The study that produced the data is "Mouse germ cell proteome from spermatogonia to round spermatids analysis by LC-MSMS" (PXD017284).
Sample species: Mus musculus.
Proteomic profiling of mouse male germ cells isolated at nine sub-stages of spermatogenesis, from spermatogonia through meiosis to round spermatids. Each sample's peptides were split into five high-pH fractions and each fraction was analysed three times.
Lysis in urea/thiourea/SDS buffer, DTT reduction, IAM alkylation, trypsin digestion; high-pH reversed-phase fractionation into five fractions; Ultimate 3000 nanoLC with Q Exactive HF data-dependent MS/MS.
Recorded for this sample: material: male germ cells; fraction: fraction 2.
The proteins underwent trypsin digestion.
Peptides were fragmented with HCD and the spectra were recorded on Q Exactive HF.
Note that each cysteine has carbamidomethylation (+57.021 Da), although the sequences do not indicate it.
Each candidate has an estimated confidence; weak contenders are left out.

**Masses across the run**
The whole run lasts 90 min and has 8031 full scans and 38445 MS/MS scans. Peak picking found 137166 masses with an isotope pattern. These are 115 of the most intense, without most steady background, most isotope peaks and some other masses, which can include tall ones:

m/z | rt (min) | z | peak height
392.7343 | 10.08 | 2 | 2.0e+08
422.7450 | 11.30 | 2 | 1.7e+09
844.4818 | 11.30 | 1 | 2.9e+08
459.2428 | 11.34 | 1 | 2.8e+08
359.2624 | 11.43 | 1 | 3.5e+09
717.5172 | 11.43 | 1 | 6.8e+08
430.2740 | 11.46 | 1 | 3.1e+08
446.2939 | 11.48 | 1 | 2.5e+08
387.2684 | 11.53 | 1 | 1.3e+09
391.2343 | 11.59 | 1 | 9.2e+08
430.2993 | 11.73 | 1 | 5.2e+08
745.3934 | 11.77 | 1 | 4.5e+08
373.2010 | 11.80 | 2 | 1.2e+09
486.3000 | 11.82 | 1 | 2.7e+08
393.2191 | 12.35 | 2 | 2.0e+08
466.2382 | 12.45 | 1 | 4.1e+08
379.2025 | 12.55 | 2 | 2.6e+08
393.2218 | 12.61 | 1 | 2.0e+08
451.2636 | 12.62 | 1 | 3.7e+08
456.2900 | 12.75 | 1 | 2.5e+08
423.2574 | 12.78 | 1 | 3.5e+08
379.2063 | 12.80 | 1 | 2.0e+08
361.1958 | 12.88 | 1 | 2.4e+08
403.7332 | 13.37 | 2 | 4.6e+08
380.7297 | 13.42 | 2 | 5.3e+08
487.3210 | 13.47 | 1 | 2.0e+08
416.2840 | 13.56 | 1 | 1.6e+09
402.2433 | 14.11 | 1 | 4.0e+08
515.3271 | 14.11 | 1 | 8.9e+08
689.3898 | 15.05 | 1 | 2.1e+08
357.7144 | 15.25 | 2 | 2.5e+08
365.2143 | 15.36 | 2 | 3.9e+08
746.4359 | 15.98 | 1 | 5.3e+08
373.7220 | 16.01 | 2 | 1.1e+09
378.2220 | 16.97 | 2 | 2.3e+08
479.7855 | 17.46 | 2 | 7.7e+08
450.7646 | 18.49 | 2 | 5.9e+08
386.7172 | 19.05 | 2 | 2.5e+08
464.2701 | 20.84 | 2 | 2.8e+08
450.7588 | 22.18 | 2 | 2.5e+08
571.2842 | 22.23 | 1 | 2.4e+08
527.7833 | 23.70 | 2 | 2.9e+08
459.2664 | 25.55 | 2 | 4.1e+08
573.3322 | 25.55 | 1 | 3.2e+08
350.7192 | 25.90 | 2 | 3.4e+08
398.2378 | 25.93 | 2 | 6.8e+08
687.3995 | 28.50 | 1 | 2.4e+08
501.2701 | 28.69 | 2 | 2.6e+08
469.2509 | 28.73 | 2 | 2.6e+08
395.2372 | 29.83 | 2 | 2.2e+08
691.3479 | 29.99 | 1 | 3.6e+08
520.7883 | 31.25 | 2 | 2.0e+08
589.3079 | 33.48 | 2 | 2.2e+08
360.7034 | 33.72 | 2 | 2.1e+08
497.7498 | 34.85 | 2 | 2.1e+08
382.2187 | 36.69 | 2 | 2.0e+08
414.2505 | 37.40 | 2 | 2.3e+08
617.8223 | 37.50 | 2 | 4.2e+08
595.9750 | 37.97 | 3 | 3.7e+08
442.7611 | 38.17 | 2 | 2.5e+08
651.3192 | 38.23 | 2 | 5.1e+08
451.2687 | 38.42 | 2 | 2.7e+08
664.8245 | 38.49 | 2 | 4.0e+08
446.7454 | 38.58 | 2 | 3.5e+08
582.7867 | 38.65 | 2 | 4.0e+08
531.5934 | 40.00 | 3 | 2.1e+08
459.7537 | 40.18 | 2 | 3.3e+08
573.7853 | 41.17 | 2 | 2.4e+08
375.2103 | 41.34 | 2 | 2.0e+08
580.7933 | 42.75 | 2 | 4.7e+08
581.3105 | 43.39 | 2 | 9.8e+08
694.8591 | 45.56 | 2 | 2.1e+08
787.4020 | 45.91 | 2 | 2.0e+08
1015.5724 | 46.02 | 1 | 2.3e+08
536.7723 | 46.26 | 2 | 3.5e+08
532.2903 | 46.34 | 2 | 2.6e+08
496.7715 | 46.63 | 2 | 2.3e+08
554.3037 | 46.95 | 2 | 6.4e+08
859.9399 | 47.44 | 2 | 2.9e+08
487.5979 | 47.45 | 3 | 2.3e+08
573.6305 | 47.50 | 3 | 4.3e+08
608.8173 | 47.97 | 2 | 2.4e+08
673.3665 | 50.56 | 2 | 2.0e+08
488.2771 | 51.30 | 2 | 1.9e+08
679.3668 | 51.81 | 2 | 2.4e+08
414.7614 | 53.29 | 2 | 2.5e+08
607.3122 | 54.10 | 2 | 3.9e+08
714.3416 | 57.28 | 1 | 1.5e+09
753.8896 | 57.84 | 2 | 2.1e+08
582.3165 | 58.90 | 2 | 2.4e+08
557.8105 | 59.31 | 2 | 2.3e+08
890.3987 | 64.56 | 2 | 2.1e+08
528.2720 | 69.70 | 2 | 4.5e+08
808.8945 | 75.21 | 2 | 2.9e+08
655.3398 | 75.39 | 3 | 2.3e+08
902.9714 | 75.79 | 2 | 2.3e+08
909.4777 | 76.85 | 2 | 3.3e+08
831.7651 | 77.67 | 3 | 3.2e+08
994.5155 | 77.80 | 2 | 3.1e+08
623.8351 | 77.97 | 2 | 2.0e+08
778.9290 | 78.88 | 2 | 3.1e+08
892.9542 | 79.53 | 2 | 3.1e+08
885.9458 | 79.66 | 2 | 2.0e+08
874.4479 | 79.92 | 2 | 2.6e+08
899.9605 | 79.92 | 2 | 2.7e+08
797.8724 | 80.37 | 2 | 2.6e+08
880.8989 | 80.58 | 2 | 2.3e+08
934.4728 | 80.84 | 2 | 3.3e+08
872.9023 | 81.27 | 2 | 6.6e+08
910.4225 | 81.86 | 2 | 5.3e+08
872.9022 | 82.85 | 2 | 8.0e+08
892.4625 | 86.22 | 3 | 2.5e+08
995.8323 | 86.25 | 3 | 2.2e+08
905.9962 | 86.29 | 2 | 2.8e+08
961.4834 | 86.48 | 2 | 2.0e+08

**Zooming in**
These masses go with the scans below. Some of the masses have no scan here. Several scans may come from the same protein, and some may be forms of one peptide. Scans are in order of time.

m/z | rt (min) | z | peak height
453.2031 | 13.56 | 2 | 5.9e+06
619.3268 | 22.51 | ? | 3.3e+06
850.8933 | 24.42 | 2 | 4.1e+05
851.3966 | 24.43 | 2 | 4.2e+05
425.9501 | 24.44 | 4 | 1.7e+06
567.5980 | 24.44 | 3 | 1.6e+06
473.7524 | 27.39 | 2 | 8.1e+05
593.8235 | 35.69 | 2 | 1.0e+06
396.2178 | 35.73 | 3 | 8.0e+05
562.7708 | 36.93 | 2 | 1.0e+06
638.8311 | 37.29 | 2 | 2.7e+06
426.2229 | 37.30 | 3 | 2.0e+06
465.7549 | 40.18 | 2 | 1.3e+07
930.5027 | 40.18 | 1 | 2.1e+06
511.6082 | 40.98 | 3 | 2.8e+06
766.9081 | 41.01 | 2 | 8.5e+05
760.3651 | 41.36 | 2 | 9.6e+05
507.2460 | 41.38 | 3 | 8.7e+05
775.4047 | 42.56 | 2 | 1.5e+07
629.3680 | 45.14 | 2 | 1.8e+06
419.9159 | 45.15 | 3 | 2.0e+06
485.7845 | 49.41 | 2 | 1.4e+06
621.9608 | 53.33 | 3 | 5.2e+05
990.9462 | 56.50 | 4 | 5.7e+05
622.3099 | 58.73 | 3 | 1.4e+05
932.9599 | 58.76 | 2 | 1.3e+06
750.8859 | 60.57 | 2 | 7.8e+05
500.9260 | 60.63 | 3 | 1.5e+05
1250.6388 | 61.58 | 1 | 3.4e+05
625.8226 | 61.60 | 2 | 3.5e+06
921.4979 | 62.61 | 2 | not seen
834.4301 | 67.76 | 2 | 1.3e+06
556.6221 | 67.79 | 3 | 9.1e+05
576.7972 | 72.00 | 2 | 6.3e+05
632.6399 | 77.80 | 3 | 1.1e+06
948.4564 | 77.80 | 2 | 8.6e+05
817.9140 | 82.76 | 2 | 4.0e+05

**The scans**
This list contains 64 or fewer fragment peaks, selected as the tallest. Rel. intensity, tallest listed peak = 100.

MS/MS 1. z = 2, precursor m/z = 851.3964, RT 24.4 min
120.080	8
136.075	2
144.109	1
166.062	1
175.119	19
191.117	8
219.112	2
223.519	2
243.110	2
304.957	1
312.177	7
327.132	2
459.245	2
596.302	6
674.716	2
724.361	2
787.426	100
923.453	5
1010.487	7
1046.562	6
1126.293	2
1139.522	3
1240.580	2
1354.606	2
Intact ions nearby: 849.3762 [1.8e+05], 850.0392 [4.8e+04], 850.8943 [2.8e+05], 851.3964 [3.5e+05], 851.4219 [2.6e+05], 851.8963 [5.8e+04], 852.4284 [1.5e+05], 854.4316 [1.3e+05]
Leading candidate: AFQNTESAQQHFHR as its M+1 isotope
Certainty: 99%
Annotation: 175.119 = y1; 120.080 = immonium F; 191.117 = a2; 312.177 = y2; 1010.487 = y8; 596.302 = y4; 923.453 = y7; 1139.522 = y9; 459.245 = y3; 1240.580 = y10; 724.361 = y5; 219.112 = b2

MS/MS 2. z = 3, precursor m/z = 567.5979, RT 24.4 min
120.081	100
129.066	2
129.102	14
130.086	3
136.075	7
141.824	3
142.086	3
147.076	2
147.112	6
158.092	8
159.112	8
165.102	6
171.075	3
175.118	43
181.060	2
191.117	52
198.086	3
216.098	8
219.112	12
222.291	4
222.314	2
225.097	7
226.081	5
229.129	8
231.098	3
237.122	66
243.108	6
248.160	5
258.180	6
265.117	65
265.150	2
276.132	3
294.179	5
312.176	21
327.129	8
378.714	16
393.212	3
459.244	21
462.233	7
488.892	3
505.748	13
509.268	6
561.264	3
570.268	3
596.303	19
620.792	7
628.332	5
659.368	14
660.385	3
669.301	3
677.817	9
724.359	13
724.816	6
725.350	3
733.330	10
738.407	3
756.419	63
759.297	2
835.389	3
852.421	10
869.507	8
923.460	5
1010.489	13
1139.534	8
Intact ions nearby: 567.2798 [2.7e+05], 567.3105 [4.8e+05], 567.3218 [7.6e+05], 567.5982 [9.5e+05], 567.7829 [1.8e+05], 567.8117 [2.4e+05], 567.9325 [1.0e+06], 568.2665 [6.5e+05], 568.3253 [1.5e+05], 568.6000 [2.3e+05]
Leading candidate: AFQNTESAQQHFHR
Certainty: 99%
Annotation: 120.081 = immonium F; 191.117 = a2; 175.118 = y1; 312.176 = y2; 459.244 = y3; 596.303 = y4; 1010.489 = y8; 724.359 = y5; 505.748 = y8^2; 219.112 = b2; 852.421 = y6; 733.330 = y12-17^2; 677.817 = y11^2; 158.092 = y1-17; 216.098 = NT internal; 1139.534 = y9; 620.792 = y10^2; 462.233 = y7^2; 243.108 = QN internal; 923.460 = y7; 198.086 = NT-18 internal; 276.132 = FQ internal; 570.268 = y9^2; 669.301 = y11-17^2; 835.389 = y6-17; 561.264 = y9-18^2; 231.098 = TE internal

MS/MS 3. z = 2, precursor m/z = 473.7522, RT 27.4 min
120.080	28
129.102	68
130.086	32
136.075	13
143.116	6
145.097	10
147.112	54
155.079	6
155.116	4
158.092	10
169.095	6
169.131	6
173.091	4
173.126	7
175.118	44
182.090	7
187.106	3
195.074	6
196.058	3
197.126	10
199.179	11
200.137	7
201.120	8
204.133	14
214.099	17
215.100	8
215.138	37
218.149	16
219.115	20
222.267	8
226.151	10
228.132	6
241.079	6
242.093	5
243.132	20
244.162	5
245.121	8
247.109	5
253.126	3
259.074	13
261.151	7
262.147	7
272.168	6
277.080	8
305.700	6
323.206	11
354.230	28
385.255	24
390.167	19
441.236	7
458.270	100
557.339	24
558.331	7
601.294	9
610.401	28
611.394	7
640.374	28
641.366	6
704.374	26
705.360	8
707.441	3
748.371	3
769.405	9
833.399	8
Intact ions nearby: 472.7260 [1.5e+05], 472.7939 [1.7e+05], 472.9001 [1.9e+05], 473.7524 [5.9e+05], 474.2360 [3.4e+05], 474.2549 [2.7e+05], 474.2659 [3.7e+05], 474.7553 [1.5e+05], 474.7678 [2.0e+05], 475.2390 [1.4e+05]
Leading candidate: LEM(+15.99)VPVSR
Certainty: 99%
Annotation: 458.270 = y4; 175.118 = y1; 215.138 = a2; 640.374 = y6-64; 704.374 = y6; 557.339 = y5; 243.132 = b2; 390.167 = b3; 158.092 = y1-17; 245.121 = y2-17; 262.147 = y2

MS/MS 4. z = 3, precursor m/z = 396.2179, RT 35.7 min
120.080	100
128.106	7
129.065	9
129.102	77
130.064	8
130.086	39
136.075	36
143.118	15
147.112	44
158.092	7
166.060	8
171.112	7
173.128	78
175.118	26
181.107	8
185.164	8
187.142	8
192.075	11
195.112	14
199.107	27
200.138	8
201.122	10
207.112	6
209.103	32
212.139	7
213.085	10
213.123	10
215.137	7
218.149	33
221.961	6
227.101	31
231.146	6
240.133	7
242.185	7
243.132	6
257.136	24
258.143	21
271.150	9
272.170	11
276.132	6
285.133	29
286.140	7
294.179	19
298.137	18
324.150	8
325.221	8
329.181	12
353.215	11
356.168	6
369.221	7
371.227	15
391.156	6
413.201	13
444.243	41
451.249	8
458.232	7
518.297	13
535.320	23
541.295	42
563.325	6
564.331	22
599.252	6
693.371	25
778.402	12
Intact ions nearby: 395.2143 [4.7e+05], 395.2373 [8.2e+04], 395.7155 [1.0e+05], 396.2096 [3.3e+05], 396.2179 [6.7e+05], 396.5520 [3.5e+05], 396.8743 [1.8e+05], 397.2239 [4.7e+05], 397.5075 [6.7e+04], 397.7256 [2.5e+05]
Leading candidate: KIEFQPPEAK
Certainty: 99%
Annotation: 120.080 = immonium F; 129.102 = y1-18; 147.112 = y1; 541.295 = y5; 444.243 = y4; 130.086 = y1-17; 218.149 = y2; 298.137 = PEA internal; 371.227 = b3; 518.297 = b4; 329.181 = y3-18; 353.215 = b3-18; 201.122 = y2-17; 271.150 = y5^2; 200.138 = y2-18; 242.185 = b2

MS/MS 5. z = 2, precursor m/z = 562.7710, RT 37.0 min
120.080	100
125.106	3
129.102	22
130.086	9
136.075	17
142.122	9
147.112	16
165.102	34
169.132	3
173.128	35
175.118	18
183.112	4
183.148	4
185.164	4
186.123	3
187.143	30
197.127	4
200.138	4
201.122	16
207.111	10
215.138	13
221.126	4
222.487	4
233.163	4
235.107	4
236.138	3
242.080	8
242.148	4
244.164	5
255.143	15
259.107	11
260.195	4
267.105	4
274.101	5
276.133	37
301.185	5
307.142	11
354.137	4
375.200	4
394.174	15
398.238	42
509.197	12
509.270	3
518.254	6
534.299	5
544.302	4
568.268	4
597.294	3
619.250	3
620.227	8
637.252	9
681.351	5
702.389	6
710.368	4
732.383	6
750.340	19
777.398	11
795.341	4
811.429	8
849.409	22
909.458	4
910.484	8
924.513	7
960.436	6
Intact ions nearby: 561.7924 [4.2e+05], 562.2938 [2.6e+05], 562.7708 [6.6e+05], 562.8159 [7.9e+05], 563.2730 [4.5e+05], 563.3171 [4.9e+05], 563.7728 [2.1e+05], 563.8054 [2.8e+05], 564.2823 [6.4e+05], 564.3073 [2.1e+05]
Leading candidate: FQVLQDSCK
Certainty: 99%
Annotation: 120.080 = immonium F; 276.133 = b2; 849.409 = y7; 129.102 = y1-18; 750.340 = y6; 147.112 = y1; 394.174 = y3; 509.197 = y4; 259.107 = b2-17; 307.142 = y2; 637.252 = y5; 130.086 = y1-17; 620.227 = y5-17; 375.200 = b3; 619.250 = y5-18

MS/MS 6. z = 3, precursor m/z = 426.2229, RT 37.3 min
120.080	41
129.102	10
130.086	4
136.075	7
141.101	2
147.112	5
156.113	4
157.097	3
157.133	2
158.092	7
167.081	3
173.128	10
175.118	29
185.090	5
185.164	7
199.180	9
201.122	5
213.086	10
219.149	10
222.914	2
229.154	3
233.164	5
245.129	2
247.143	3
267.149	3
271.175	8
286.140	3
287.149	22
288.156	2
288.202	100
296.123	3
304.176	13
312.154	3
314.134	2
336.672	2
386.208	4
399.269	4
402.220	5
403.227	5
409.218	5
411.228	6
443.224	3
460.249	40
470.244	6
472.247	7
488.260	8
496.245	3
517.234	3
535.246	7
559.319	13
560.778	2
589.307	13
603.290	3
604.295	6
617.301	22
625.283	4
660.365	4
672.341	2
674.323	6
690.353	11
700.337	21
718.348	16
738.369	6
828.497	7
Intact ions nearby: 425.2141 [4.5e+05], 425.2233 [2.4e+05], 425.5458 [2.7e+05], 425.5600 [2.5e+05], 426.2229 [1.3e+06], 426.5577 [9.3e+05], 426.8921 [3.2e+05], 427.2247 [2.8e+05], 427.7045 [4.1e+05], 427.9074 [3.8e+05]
Leading candidate: FRPSETVGDLR
Certainty: 99%
Annotation: 288.202 = y2; 120.080 = immonium F; 460.249 = y4; 175.118 = y1; 287.149 = b2-17; 617.301 = b5; 700.337 = b6-18; 718.348 = b6; 559.319 = y5; 589.307 = a5; 304.176 = b2; 690.353 = a6; 129.102 = VG-28 internal; 173.128 = TV-28 internal; 271.175 = y2-17; 488.260 = b4; 158.092 = y1-17; 470.244 = b4-18; 185.090 = PS internal; 403.227 = y3; 201.122 = TV internal; 660.365 = y6; 167.081 = PS-18 internal; 286.140 = GDL internal; 443.224 = y4-17; 296.123 = PSE-18 internal; 157.097 = VG internal; 314.134 = PSE internal

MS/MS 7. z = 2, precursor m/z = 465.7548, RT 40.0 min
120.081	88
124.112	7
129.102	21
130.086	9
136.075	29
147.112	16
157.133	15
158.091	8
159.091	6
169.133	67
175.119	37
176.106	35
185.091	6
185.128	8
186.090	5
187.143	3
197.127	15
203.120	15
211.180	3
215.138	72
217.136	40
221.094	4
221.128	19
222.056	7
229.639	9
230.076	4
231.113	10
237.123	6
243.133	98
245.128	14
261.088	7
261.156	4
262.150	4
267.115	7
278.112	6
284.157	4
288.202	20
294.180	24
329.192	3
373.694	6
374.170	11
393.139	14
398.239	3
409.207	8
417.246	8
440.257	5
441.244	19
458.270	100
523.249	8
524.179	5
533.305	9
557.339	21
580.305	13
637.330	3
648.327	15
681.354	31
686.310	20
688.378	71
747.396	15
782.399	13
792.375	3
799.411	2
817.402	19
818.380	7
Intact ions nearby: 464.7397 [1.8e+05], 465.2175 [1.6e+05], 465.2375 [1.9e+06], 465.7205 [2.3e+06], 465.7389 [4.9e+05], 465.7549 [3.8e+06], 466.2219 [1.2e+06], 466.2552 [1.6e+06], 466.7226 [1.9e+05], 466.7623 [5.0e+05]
Against scan 3, this peptide measures about 15.99 Da lighter. The peaks in common include scan 3's b2, y1, y2, y4 and y5. Shifted by that mass: that scan's b3 to 374.170, y6 to 688.378.
Leading candidate: LEMVPVSR
Certainty: 99%
Annotation: 458.270 = y4; 243.133 = b2; 215.138 = a2; 688.378 = y6; 169.133 = VP-28 internal; 175.119 = y1; 557.339 = y5; 441.244 = y4-17; 221.128 = y4-17^2; 197.127 = VP internal; 374.170 = b3; 229.639 = y4^2; 158.091 = y1-17; 261.088 = EM internal; 440.257 = y4-18; 262.150 = y2; 284.157 = PVS internal; 799.411 = y7-18

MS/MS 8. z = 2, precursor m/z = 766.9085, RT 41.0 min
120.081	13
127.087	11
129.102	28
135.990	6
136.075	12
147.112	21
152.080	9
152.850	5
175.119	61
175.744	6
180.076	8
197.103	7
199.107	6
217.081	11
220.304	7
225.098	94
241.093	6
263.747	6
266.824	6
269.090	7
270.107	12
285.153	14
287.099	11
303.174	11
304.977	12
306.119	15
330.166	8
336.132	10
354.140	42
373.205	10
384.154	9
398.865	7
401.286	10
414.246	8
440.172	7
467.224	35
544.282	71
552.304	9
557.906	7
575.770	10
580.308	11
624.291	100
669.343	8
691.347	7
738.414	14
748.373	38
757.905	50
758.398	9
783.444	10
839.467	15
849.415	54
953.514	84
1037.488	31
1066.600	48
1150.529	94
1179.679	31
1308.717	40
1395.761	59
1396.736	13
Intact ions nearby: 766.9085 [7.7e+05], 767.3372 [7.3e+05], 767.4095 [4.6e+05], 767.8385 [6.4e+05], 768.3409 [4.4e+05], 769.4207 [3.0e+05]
Leading candidate: HSELINTHAELLR
Certainty: 99%
Annotation: 225.098 = b2; 953.514 = y8; 175.119 = y1; 1395.761 = y12; 757.905 = parent-18^2; 1066.600 = y9; 354.140 = b3; 1308.717 = y11; 467.224 = b4; 1179.679 = y10; 839.467 = y7; 580.308 = b5; 217.081 = SE internal; 336.132 = b3-18; 401.286 = y3; 758.398 = parent-17^2; 330.166 = SEL internal; 197.103 = a2

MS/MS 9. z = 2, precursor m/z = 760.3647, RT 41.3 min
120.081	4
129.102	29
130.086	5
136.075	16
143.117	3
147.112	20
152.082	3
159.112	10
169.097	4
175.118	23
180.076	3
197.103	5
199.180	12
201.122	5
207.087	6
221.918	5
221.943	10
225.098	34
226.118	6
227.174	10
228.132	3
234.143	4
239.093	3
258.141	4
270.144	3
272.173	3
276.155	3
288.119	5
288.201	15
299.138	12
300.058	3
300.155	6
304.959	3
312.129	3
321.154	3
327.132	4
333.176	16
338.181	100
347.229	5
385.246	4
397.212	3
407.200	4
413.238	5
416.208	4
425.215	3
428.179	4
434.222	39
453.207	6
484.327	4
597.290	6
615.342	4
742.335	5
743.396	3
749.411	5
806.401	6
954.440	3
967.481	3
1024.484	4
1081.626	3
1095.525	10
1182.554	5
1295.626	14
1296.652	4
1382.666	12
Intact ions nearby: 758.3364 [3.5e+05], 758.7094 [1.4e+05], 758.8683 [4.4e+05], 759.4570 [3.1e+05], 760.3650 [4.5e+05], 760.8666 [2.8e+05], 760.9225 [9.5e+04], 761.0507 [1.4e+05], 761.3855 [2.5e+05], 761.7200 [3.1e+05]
Leading candidate: HSSLAGCQIIN(+0.98)YR
Certainty: 99%
Annotation: 338.181 = y2; 225.098 = b2; 175.118 = y1; 136.075 = immonium Y; 1295.626 = y11; 199.180 = II-28 internal; 1382.666 = y12; 1095.525 = y9; 227.174 = II internal; 453.207 = y3; 207.087 = b2-18; 197.103 = a2; 201.122 = SL internal; 1182.554 = b11; 1024.484 = y8; 407.200 = b4-18; 954.440 = b9; 321.154 = y2-17; 425.215 = b4; 312.129 = b3

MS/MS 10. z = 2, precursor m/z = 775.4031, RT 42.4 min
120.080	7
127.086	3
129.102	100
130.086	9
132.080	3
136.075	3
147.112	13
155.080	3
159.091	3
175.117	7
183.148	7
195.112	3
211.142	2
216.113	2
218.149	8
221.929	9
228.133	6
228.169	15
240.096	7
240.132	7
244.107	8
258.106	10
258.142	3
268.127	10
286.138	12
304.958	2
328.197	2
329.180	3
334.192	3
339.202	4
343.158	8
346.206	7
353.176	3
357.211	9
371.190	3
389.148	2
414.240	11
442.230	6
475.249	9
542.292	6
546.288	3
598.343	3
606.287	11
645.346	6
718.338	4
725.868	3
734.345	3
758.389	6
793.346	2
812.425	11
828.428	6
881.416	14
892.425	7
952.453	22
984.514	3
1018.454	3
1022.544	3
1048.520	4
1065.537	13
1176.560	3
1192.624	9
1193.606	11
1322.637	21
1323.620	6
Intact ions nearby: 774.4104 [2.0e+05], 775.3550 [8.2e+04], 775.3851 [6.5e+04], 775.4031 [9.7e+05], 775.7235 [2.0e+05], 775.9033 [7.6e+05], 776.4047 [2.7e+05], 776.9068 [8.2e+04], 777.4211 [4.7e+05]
Leading candidate: VKEQLAFQMEQAK
Certainty: 99%
Annotation: 129.102 = y1-18; 952.453 = y8; 1322.637 = y11; 228.169 = b2; 881.416 = y7; 147.112 = y1; 1065.537 = y9; 606.287 = y5; 1193.606 = y10; 357.211 = b3; 130.086 = y1-17; 475.249 = y4; 218.149 = y2; 120.080 = immonium F; 346.206 = y3; 442.230 = EQLA internal; 1048.520 = y9-17; 339.202 = b3-18; 1176.560 = y10-17; 329.180 = y3-17; 734.345 = y6; 725.868 = y12^2; 371.190 = EQL internal; 328.197 = y3-18; 211.142 = b2-17; 389.148 = QME internal

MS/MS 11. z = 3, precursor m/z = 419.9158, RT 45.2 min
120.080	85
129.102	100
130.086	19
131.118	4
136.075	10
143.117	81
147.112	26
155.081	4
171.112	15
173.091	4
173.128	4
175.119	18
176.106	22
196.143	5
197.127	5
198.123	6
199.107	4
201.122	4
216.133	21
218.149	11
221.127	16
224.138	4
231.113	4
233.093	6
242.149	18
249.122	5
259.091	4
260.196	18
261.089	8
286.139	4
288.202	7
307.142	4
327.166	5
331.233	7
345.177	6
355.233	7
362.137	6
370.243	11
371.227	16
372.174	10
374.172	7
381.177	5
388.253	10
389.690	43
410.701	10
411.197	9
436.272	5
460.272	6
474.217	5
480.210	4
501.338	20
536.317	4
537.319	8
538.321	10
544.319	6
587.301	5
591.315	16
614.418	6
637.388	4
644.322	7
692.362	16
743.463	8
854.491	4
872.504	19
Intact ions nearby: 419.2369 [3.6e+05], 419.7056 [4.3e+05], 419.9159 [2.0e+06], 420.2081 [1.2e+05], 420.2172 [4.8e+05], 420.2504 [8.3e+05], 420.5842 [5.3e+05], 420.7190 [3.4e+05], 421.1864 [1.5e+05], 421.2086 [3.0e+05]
Leading candidate: GLSKEEIIQLK
Certainty: 99%
Annotation: 129.102 = y1-18; 143.117 = a2; 147.112 = y1; 501.338 = y4; 872.504 = y7; 130.086 = y1-17; 260.196 = y2; 371.227 = y3-17; 171.112 = b2; 370.243 = y3-18; 372.174 = EEI internal; 388.253 = y3; 743.463 = y6; 644.322 = b6; 355.233 = IIQ internal; 345.177 = SKE internal; 544.319 = y9^2; 614.418 = y5; 327.166 = SKE-18 internal; 474.217 = SKEE internal; 854.491 = y7-18
Likely co-fragmented peptide: FTMELAK (2+, m/z 420.22): 218.149 = y2; 249.122 = b2; 331.233 = y3; 460.272 = y4; 591.315 = y5; 692.362 = y6

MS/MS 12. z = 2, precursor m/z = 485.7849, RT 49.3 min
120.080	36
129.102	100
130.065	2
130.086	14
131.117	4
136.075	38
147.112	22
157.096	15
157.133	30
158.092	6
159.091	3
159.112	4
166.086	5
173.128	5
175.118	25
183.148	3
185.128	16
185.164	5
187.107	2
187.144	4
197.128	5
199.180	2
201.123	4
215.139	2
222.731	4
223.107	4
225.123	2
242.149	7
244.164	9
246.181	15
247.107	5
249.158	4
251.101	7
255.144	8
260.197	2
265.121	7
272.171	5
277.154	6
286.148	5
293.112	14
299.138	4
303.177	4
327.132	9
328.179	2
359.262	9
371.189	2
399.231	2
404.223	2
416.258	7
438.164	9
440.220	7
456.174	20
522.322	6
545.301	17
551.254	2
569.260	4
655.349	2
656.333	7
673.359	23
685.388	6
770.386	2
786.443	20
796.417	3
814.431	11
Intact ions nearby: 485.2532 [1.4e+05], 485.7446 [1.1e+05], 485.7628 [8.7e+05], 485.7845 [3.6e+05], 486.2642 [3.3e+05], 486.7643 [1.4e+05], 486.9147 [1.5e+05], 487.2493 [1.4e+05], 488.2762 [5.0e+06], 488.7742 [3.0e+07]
Leading candidate: ALLQELQR
Certainty: 99%
Annotation: 157.133 = a2; 175.118 = y1; 673.359 = y5; 786.443 = y6; 545.301 = y4; 185.128 = b2; 416.258 = y3; 656.333 = y5-17; 158.092 = y1-17; 286.148 = y2-17; 303.177 = y2; 328.179 = y5-18^2; 655.349 = y5-18; 371.189 = LQE internal; 399.231 = y3-17
Likely co-fragmented peptide: GVEYYLVK (2+, m/z 485.76): 147.112 = y1; 157.096 = b2; 246.181 = y2; 359.262 = y3; 522.322 = y4; 685.388 = y5; 814.431 = y6

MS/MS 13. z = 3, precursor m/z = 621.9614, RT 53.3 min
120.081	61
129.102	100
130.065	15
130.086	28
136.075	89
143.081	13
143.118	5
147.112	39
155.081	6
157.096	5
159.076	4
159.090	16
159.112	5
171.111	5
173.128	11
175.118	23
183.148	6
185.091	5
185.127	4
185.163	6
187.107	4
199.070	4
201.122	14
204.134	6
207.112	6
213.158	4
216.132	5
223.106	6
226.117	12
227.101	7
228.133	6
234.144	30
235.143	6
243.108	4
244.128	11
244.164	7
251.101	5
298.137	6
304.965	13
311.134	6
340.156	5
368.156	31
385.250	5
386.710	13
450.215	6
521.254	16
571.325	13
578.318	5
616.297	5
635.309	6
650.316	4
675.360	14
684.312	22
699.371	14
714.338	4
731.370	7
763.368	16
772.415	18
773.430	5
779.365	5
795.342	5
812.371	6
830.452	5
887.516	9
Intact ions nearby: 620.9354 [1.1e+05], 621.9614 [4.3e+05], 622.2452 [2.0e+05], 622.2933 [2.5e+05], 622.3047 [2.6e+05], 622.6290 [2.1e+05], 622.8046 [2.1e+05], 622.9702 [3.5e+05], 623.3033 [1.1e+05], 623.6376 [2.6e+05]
Leading candidate: KDSLYKDAMQYASESK
Certainty: 90%
Annotation: 129.102 = y1-18; 136.075 = immonium Y; 147.112 = y1; 234.144 = y2; 130.086 = y1-17; 684.312 = y6; 521.254 = y5; 226.117 = b2-18; 244.128 = b2; 227.101 = b2-17; 450.215 = y4; 812.371 = y7; 216.132 = a2; 795.342 = y7-17

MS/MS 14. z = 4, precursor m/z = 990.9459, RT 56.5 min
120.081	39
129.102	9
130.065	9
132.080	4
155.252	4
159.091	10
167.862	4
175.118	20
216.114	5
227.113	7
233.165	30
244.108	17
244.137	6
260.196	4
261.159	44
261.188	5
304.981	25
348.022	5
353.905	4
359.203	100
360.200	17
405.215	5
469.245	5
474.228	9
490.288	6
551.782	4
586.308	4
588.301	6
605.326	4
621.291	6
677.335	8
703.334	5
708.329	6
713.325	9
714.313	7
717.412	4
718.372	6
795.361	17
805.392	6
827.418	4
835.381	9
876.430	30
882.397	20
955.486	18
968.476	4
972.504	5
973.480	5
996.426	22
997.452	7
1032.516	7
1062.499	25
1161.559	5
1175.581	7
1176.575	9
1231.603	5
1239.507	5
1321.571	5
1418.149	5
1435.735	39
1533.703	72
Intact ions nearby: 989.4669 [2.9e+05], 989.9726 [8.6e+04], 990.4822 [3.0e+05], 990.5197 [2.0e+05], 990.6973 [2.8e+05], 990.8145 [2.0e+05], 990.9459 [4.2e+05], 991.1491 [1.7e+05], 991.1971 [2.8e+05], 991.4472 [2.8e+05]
Leading candidate: SRPASLGGTQFAGSGLEDRPSSGSWGSSDQNSSSFDPSR as its M+2 isotope
Certainty: 90%
Annotation: 359.203 = y3; 120.081 = immonium F; 996.426 = y9; 882.397 = y8; 175.118 = y1; 955.486 = b10; 795.361 = y7; 159.091 = immonium W; 474.228 = y4; 227.113 = b2-17; 708.329 = y6; 621.291 = y5; 244.137 = b2; 405.215 = b9-18^2; 1418.149 = b29^2; 1239.507 = y11; 1321.571 = y25^2; 469.245 = b10-18^2; 551.782 = b11^2

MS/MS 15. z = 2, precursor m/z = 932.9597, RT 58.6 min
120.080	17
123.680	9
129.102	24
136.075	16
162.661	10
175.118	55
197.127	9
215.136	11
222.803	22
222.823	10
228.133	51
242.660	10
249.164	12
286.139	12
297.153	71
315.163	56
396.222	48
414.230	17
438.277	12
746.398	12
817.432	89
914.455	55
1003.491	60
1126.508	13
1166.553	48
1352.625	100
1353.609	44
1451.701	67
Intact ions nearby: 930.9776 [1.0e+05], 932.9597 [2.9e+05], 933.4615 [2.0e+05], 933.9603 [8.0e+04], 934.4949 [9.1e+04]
Leading candidate: LNSVVGEYAN(+0.98)ACLQVAR
Certainty: 98%
Annotation: 1352.625 = y12; 817.432 = y7; 297.153 = b3-18; 1451.701 = y13; 1003.491 = y9; 315.163 = b3; 175.118 = y1; 228.133 = b2; 1166.553 = y10; 396.222 = b4-18; 414.230 = b4; 136.075 = immonium Y; 286.139 = VGE internal; 746.398 = y6

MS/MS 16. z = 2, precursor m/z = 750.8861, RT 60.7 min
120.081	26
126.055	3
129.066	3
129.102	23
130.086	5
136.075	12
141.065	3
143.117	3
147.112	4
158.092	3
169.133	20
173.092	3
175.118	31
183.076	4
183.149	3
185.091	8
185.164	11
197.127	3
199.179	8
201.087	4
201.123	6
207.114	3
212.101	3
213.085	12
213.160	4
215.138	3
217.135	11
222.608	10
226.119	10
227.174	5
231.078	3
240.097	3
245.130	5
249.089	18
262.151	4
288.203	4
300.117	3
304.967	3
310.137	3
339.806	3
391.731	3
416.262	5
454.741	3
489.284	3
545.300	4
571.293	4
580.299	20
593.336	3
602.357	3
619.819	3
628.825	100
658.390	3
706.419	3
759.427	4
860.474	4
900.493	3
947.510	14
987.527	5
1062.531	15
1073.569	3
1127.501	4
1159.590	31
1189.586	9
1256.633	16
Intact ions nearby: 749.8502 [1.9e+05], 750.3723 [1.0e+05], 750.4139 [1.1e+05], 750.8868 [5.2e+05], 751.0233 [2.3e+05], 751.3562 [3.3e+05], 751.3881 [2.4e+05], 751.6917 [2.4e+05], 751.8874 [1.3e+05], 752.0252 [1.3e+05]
Leading candidate: LMPPDSTTLEQLR
Certainty: 99%
Annotation: 628.825 = y11^2; 175.118 = y1; 1159.590 = y10; 580.299 = y10^2; 1256.633 = y11; 1062.531 = y9; 947.510 = y8; 213.085 = PD internal; 217.135 = a2; 185.091 = PD-28 internal; 416.262 = y3; 245.130 = b2; 860.474 = y7; 545.300 = y4; 759.427 = y6; 571.293 = y10-18^2; 288.203 = y2; 310.137 = PPD internal; 658.390 = y5; 619.819 = y11-18^2; 197.127 = TL-18 internal; 300.117 = PDS internal; 158.092 = y1-17; 215.138 = TL internal

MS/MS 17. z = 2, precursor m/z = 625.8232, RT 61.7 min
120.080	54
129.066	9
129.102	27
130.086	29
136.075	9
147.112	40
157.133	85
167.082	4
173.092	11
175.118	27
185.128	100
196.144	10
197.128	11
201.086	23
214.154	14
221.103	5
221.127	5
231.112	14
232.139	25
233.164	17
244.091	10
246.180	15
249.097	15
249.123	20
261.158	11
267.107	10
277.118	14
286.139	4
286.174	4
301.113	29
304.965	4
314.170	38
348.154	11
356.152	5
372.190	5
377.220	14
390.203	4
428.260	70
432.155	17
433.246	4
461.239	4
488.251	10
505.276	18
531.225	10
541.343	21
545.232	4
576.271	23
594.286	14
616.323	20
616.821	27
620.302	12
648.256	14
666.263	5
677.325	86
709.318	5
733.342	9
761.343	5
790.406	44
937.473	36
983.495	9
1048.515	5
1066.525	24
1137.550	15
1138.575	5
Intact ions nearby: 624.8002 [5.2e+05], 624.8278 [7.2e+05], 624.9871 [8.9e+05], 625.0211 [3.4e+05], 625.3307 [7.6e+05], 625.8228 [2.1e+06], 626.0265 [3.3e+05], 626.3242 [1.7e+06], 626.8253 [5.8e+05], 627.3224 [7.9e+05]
Leading candidate: LAEFLGDQMVK
Certainty: 99%
Annotation: 185.128 = b2; 677.325 = y6; 157.133 = a2; 120.080 = immonium F; 790.406 = y7; 147.112 = y1; 314.170 = b3; 937.473 = y8; 130.086 = y1-17; 301.113 = GDQ internal; 616.821 = parent-18^2; 129.102 = y1-18; 1066.525 = y9; 201.086 = AE internal; 249.123 = EF-28 internal; 505.276 = y4; 432.155 = GDQM internal; 233.164 = FL-28 internal; 246.180 = y2; 1137.550 = y10; 277.118 = EF internal; 377.220 = y3; 620.302 = y5; 173.092 = AE-28 internal; 348.154 = AEF internal; 261.158 = FL internal; 488.251 = y4-17; 244.091 = DQ internal; 372.190 = EFL-18 internal; 1048.515 = y9-18; 433.246 = a4; 286.139 = LGD internal; 390.203 = EFL internal; 286.174 = a3; 461.239 = b4

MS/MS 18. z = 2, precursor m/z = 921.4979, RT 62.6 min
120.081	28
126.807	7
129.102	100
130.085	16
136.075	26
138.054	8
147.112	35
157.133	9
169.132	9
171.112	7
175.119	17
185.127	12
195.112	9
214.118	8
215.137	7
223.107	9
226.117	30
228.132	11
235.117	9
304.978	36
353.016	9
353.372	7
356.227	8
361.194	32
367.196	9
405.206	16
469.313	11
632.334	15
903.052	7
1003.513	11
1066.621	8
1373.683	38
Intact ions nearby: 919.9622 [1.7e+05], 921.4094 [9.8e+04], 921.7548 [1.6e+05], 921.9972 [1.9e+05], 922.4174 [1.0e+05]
Leading candidate: LNKLEQLEELNLSGNK
Certainty: 90%
Annotation: 129.102 = y1-18; 1373.683 = y12; 147.112 = y1; 130.085 = y1-17; 405.206 = y4; 632.334 = y6; 469.313 = b4; 228.132 = b2; 1003.513 = y9; 356.227 = b3

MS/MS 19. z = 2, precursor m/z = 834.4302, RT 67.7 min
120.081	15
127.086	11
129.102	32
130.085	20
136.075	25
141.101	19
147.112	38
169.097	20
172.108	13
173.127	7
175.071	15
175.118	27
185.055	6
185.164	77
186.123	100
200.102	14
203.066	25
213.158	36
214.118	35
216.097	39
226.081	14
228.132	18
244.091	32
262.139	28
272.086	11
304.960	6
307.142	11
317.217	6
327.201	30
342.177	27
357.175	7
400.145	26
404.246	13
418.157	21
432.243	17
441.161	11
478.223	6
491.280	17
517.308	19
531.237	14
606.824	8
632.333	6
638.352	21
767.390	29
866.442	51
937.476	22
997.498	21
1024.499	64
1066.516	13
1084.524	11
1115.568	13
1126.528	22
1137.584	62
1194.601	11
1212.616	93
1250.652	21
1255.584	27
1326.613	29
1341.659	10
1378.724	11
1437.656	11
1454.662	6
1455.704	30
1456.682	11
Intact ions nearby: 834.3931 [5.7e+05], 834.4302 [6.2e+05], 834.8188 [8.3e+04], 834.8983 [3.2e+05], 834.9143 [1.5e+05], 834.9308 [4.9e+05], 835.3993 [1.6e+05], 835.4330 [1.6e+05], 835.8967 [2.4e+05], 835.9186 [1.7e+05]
Leading candidate: VLNEDRYSSTIKDK
Certainty: 90%
Annotation: 1212.616 = y10; 185.164 = a2; 147.112 = y1; 213.158 = b2; 129.102 = y1-18; 327.201 = b3; 1455.704 = y12; 262.139 = y2; 136.075 = immonium Y; 130.085 = y1-17; 1194.601 = y10-18; 1341.659 = y11; 357.175 = LNE internal

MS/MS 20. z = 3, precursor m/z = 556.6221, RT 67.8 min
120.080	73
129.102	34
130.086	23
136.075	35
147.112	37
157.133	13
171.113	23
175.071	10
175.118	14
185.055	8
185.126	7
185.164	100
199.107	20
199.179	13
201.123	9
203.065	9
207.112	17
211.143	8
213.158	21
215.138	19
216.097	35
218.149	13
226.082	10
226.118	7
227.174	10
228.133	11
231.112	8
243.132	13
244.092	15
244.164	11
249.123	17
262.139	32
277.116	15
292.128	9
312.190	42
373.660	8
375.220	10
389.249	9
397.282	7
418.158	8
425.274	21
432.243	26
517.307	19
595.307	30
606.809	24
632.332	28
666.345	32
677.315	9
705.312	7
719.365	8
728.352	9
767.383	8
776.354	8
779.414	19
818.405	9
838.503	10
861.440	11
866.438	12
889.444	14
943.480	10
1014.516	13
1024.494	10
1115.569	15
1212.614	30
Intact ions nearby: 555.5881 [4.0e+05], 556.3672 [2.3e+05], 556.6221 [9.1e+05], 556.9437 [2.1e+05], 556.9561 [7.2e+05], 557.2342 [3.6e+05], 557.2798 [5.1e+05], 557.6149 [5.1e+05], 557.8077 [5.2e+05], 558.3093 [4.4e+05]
The same neutral mass as scan 19, in a different charge state and at about the same time. The peaks in common include scan 19's b2, y1, y2 and y10.
Leading candidate: VLNEDRYSSTIKDK
Certainty: 90%
Annotation: 185.164 = a2; 147.112 = y1; 136.075 = immonium Y; 129.102 = y1-18; 262.139 = y2; 1212.614 = y10; 606.809 = y10^2; 130.086 = y1-17; 213.158 = b2; 728.352 = y12^2

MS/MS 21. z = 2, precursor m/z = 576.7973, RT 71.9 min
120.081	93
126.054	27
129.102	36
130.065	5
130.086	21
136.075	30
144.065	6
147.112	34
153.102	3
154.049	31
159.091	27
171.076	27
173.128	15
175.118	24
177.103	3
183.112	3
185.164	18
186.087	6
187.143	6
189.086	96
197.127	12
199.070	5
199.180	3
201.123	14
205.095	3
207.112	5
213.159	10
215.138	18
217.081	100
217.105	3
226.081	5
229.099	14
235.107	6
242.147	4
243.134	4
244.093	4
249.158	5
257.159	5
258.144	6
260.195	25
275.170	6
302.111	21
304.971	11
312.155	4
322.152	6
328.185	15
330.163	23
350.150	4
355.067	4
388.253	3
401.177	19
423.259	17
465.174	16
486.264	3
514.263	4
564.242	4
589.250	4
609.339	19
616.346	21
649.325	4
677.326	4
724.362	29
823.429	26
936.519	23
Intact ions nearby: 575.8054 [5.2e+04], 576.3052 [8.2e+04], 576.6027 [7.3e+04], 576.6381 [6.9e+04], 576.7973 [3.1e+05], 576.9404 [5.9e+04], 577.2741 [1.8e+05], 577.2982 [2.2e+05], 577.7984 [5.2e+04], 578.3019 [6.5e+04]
Leading candidate: SELVN(+0.98)WYLK
Certainty: 99%
Annotation: 217.081 = b2; 189.086 = a2; 129.102 = y1-18; 147.112 = y1; 136.075 = immonium Y; 724.362 = y5; 159.091 = immonium W; 823.429 = y6; 260.195 = y2; 936.519 = y7; 330.163 = b3; 302.111 = N(+0.98)W internal; 130.086 = y1-17; 609.339 = y4; 401.177 = VN(+0.98)W internal; 215.138 = EL-28 internal; 185.164 = LV-28 internal; 423.259 = y3; 465.174 = N(+0.98)WY internal; 328.185 = LVN(+0.98) internal; 213.159 = LV internal; 322.152 = WY-28 internal; 199.070 = b2-18; 350.150 = WY internal; 243.134 = EL internal; 514.263 = LVN(+0.98)W internal; 564.242 = VN(+0.98)WY internal; 312.155 = b3-18

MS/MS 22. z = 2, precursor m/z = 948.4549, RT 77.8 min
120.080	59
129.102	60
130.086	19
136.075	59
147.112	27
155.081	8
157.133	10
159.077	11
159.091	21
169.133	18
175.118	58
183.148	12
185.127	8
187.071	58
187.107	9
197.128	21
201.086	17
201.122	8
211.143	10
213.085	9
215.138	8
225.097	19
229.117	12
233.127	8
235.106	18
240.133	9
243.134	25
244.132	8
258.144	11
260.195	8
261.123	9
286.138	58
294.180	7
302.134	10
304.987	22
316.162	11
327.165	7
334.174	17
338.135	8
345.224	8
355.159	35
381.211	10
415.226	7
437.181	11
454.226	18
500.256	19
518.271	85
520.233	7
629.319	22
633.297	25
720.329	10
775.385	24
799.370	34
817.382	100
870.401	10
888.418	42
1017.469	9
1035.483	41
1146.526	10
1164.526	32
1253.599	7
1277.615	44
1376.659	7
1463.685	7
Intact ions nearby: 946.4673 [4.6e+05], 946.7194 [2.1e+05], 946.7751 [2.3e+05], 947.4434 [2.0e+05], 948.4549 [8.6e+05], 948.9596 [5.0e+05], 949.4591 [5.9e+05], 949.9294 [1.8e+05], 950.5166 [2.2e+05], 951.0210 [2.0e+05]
Leading candidate: GEVFSVLEFAPSN(+0.98)HSFK
Certainty: 98%
Annotation: 817.382 = y7; 518.271 = y4; 129.102 = y1-18; 120.080 = immonium F; 187.071 = b2; 286.138 = b3; 1277.615 = y11; 888.418 = y8; 1035.483 = y9; 799.370 = y7-18; 1164.526 = y10; 147.112 = y1; 243.134 = LE internal; 633.297 = y5; 500.256 = y4-18; 130.086 = y1-17; 225.097 = HS internal; 235.106 = FS internal; 334.174 = VFS internal; 229.117 = EV internal; 316.162 = FAP internal; 258.144 = a3; 159.077 = a2; 381.211 = y3; 1146.526 = y10-18; 720.329 = y6; 870.401 = y8-18; 187.107 = SV internal; 1017.469 = y9-18; 215.138 = LE-28 internal; 201.122 = EV-28 internal; 294.180 = y2; 520.233 = b5

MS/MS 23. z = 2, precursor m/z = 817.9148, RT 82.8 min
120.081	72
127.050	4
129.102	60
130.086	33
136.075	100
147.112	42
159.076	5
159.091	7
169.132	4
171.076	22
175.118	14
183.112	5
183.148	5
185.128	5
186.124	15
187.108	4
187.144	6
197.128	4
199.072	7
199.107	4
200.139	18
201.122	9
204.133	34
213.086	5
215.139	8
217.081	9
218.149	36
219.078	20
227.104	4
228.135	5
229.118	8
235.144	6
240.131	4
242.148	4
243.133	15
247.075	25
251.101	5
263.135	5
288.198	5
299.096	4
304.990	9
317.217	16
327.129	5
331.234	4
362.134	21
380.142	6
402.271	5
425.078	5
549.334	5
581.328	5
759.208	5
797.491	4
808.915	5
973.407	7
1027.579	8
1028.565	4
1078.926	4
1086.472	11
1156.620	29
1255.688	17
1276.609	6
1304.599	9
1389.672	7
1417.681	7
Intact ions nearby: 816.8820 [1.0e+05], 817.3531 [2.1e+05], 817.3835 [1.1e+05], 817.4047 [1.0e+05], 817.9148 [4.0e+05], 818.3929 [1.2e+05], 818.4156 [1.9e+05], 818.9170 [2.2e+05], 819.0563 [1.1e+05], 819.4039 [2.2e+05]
Leading candidate: ESYVETELIFALAK + a sodium ion in place of a proton (+21.982 Da) (site open)
Certainty: 90%
Annotation: 136.075 = immonium Y; 120.081 = immonium F; 129.102 = y1-18; 147.112 = y1; 218.149 = y2; 130.086 = y1-17; 1156.620 = y10; 362.134 = b3-18; 200.139 = y2-18; 1255.688 = y11; 201.122 = y2-17; 1304.599 = b11; 217.081 = b2; 1027.579 = y9; 229.118 = VE internal; 973.407 = b8; 1417.681 = b12; 199.072 = b2-18; 380.142 = b3; 1276.609 = a11; 251.101 = SY internal; 402.271 = y4; 808.915 = parent-18^2; 185.128 = AL internal; 549.334 = y5; 331.234 = y3

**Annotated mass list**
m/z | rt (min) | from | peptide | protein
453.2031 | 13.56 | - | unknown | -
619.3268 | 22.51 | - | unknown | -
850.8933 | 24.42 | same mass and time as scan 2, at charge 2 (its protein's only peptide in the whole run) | AFQNTESAQQHFHR | Znf451 (rests on one peptide)
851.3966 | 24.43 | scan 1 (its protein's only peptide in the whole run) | AFQNTESAQQHFHR as its M+1 isotope | Znf451 (rests on one peptide)
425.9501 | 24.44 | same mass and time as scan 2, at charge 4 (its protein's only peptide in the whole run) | AFQNTESAQQHFHR | Znf451 (rests on one peptide)
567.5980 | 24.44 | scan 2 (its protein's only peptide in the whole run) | AFQNTESAQQHFHR | Znf451 (rests on one peptide)
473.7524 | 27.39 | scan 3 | LEM(+15.99)VPVSR | Aspscr1
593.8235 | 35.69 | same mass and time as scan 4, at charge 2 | KIEFQPPEAK | Ube2o
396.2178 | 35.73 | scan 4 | KIEFQPPEAK | Ube2o
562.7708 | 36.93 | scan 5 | FQVLQDSCK | Ascc3
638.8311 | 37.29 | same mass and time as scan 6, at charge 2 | FRPSETVGDLR | Aspscr1
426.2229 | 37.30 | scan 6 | FRPSETVGDLR | Aspscr1
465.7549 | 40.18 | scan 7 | LEMVPVSR | Aspscr1
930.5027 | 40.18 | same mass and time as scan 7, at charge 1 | LEMVPVSR | Aspscr1
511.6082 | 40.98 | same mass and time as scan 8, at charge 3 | HSELINTHAELLR | Hip1r
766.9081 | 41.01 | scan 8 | HSELINTHAELLR | Hip1r
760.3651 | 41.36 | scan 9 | HSSLAGCQIIN(+0.98)YR | Cltc
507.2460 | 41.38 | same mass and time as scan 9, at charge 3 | HSSLAGCQIIN(+0.98)YR | Cltc
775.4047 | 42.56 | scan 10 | VKEQLAFQMEQAK | Hip1r
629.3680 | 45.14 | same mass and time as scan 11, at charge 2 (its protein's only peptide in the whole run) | GLSKEEIIQLK | Mafg (rests on one peptide)
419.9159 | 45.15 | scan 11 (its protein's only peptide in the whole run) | GLSKEEIIQLK | Mafg (rests on one peptide)
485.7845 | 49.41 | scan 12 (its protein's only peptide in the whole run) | ALLQELQR | Mutyh (rests on one peptide)
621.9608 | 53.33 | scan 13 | KDSLYKDAMQYASESK | Cltc
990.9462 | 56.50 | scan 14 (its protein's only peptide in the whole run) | SRPASLGGTQFAGSGLEDRPSSGSWGSSDQNSSSFDPSR as its M+2 isotope | Tcf3 (rests on one peptide)
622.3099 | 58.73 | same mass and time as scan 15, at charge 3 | LNSVVGEYAN(+0.98)ACLQVAR | Iah1
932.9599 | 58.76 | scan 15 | LNSVVGEYAN(+0.98)ACLQVAR | Iah1
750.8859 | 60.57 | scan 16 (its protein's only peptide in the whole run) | LMPPDSTTLEQLR | Usp9y (rests on one peptide)
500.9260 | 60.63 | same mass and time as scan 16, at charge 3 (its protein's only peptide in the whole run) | LMPPDSTTLEQLR | Usp9y (rests on one peptide)
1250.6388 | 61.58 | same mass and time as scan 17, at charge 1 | LAEFLGDQMVK | Pole
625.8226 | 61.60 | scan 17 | LAEFLGDQMVK | Pole
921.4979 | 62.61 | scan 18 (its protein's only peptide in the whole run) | LNKLEQLEELNLSGNK | Phlpp2 (rests on one peptide)
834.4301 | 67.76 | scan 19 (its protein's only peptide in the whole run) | VLNEDRYSSTIKDK | Dnajb13 (rests on one peptide)
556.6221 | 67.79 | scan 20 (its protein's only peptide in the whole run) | VLNEDRYSSTIKDK | Dnajb13 (rests on one peptide)
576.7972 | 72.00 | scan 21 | SELVN(+0.98)WYLK | Mcm6
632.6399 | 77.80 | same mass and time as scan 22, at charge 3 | GEVFSVLEFAPSN(+0.98)HSFK | Ube2o
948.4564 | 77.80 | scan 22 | GEVFSVLEFAPSN(+0.98)HSFK | Ube2o
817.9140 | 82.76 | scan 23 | ESYVETELIFALAK and a sodium ion in place of a proton (+21.982 Da), position not fixed by the fragments | Cltc

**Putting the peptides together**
- Scans 3, 6 and 7: 2 peptides of Tether containing UBX domain for GLUT4 (Aspscr1, Q8VBT9). These scans cover residues 76-83 and 403-413 of its 550 residues.
- Scans 4 and 22: 2 peptides of (E3-independent) E2 ubiquitin-conjugating enzyme UBE2O (Ube2o, Q6ZPJ3). These scans cover residues 923-949 of its 1288 residues.
- Scans 8 and 10: 2 peptides of Huntingtin-interacting protein 1-related protein (Hip1r, Q9JKY5). These scans cover residues 454-466 and 488-500 of its 1068 residues.
- Scans 9, 13 and 23: 3 peptides of Clathrin heavy chain 1 (Cltc, Q68FD5). These scans cover residues 145-157, 1166-1179 and 1530-1545 of its 1675 residues.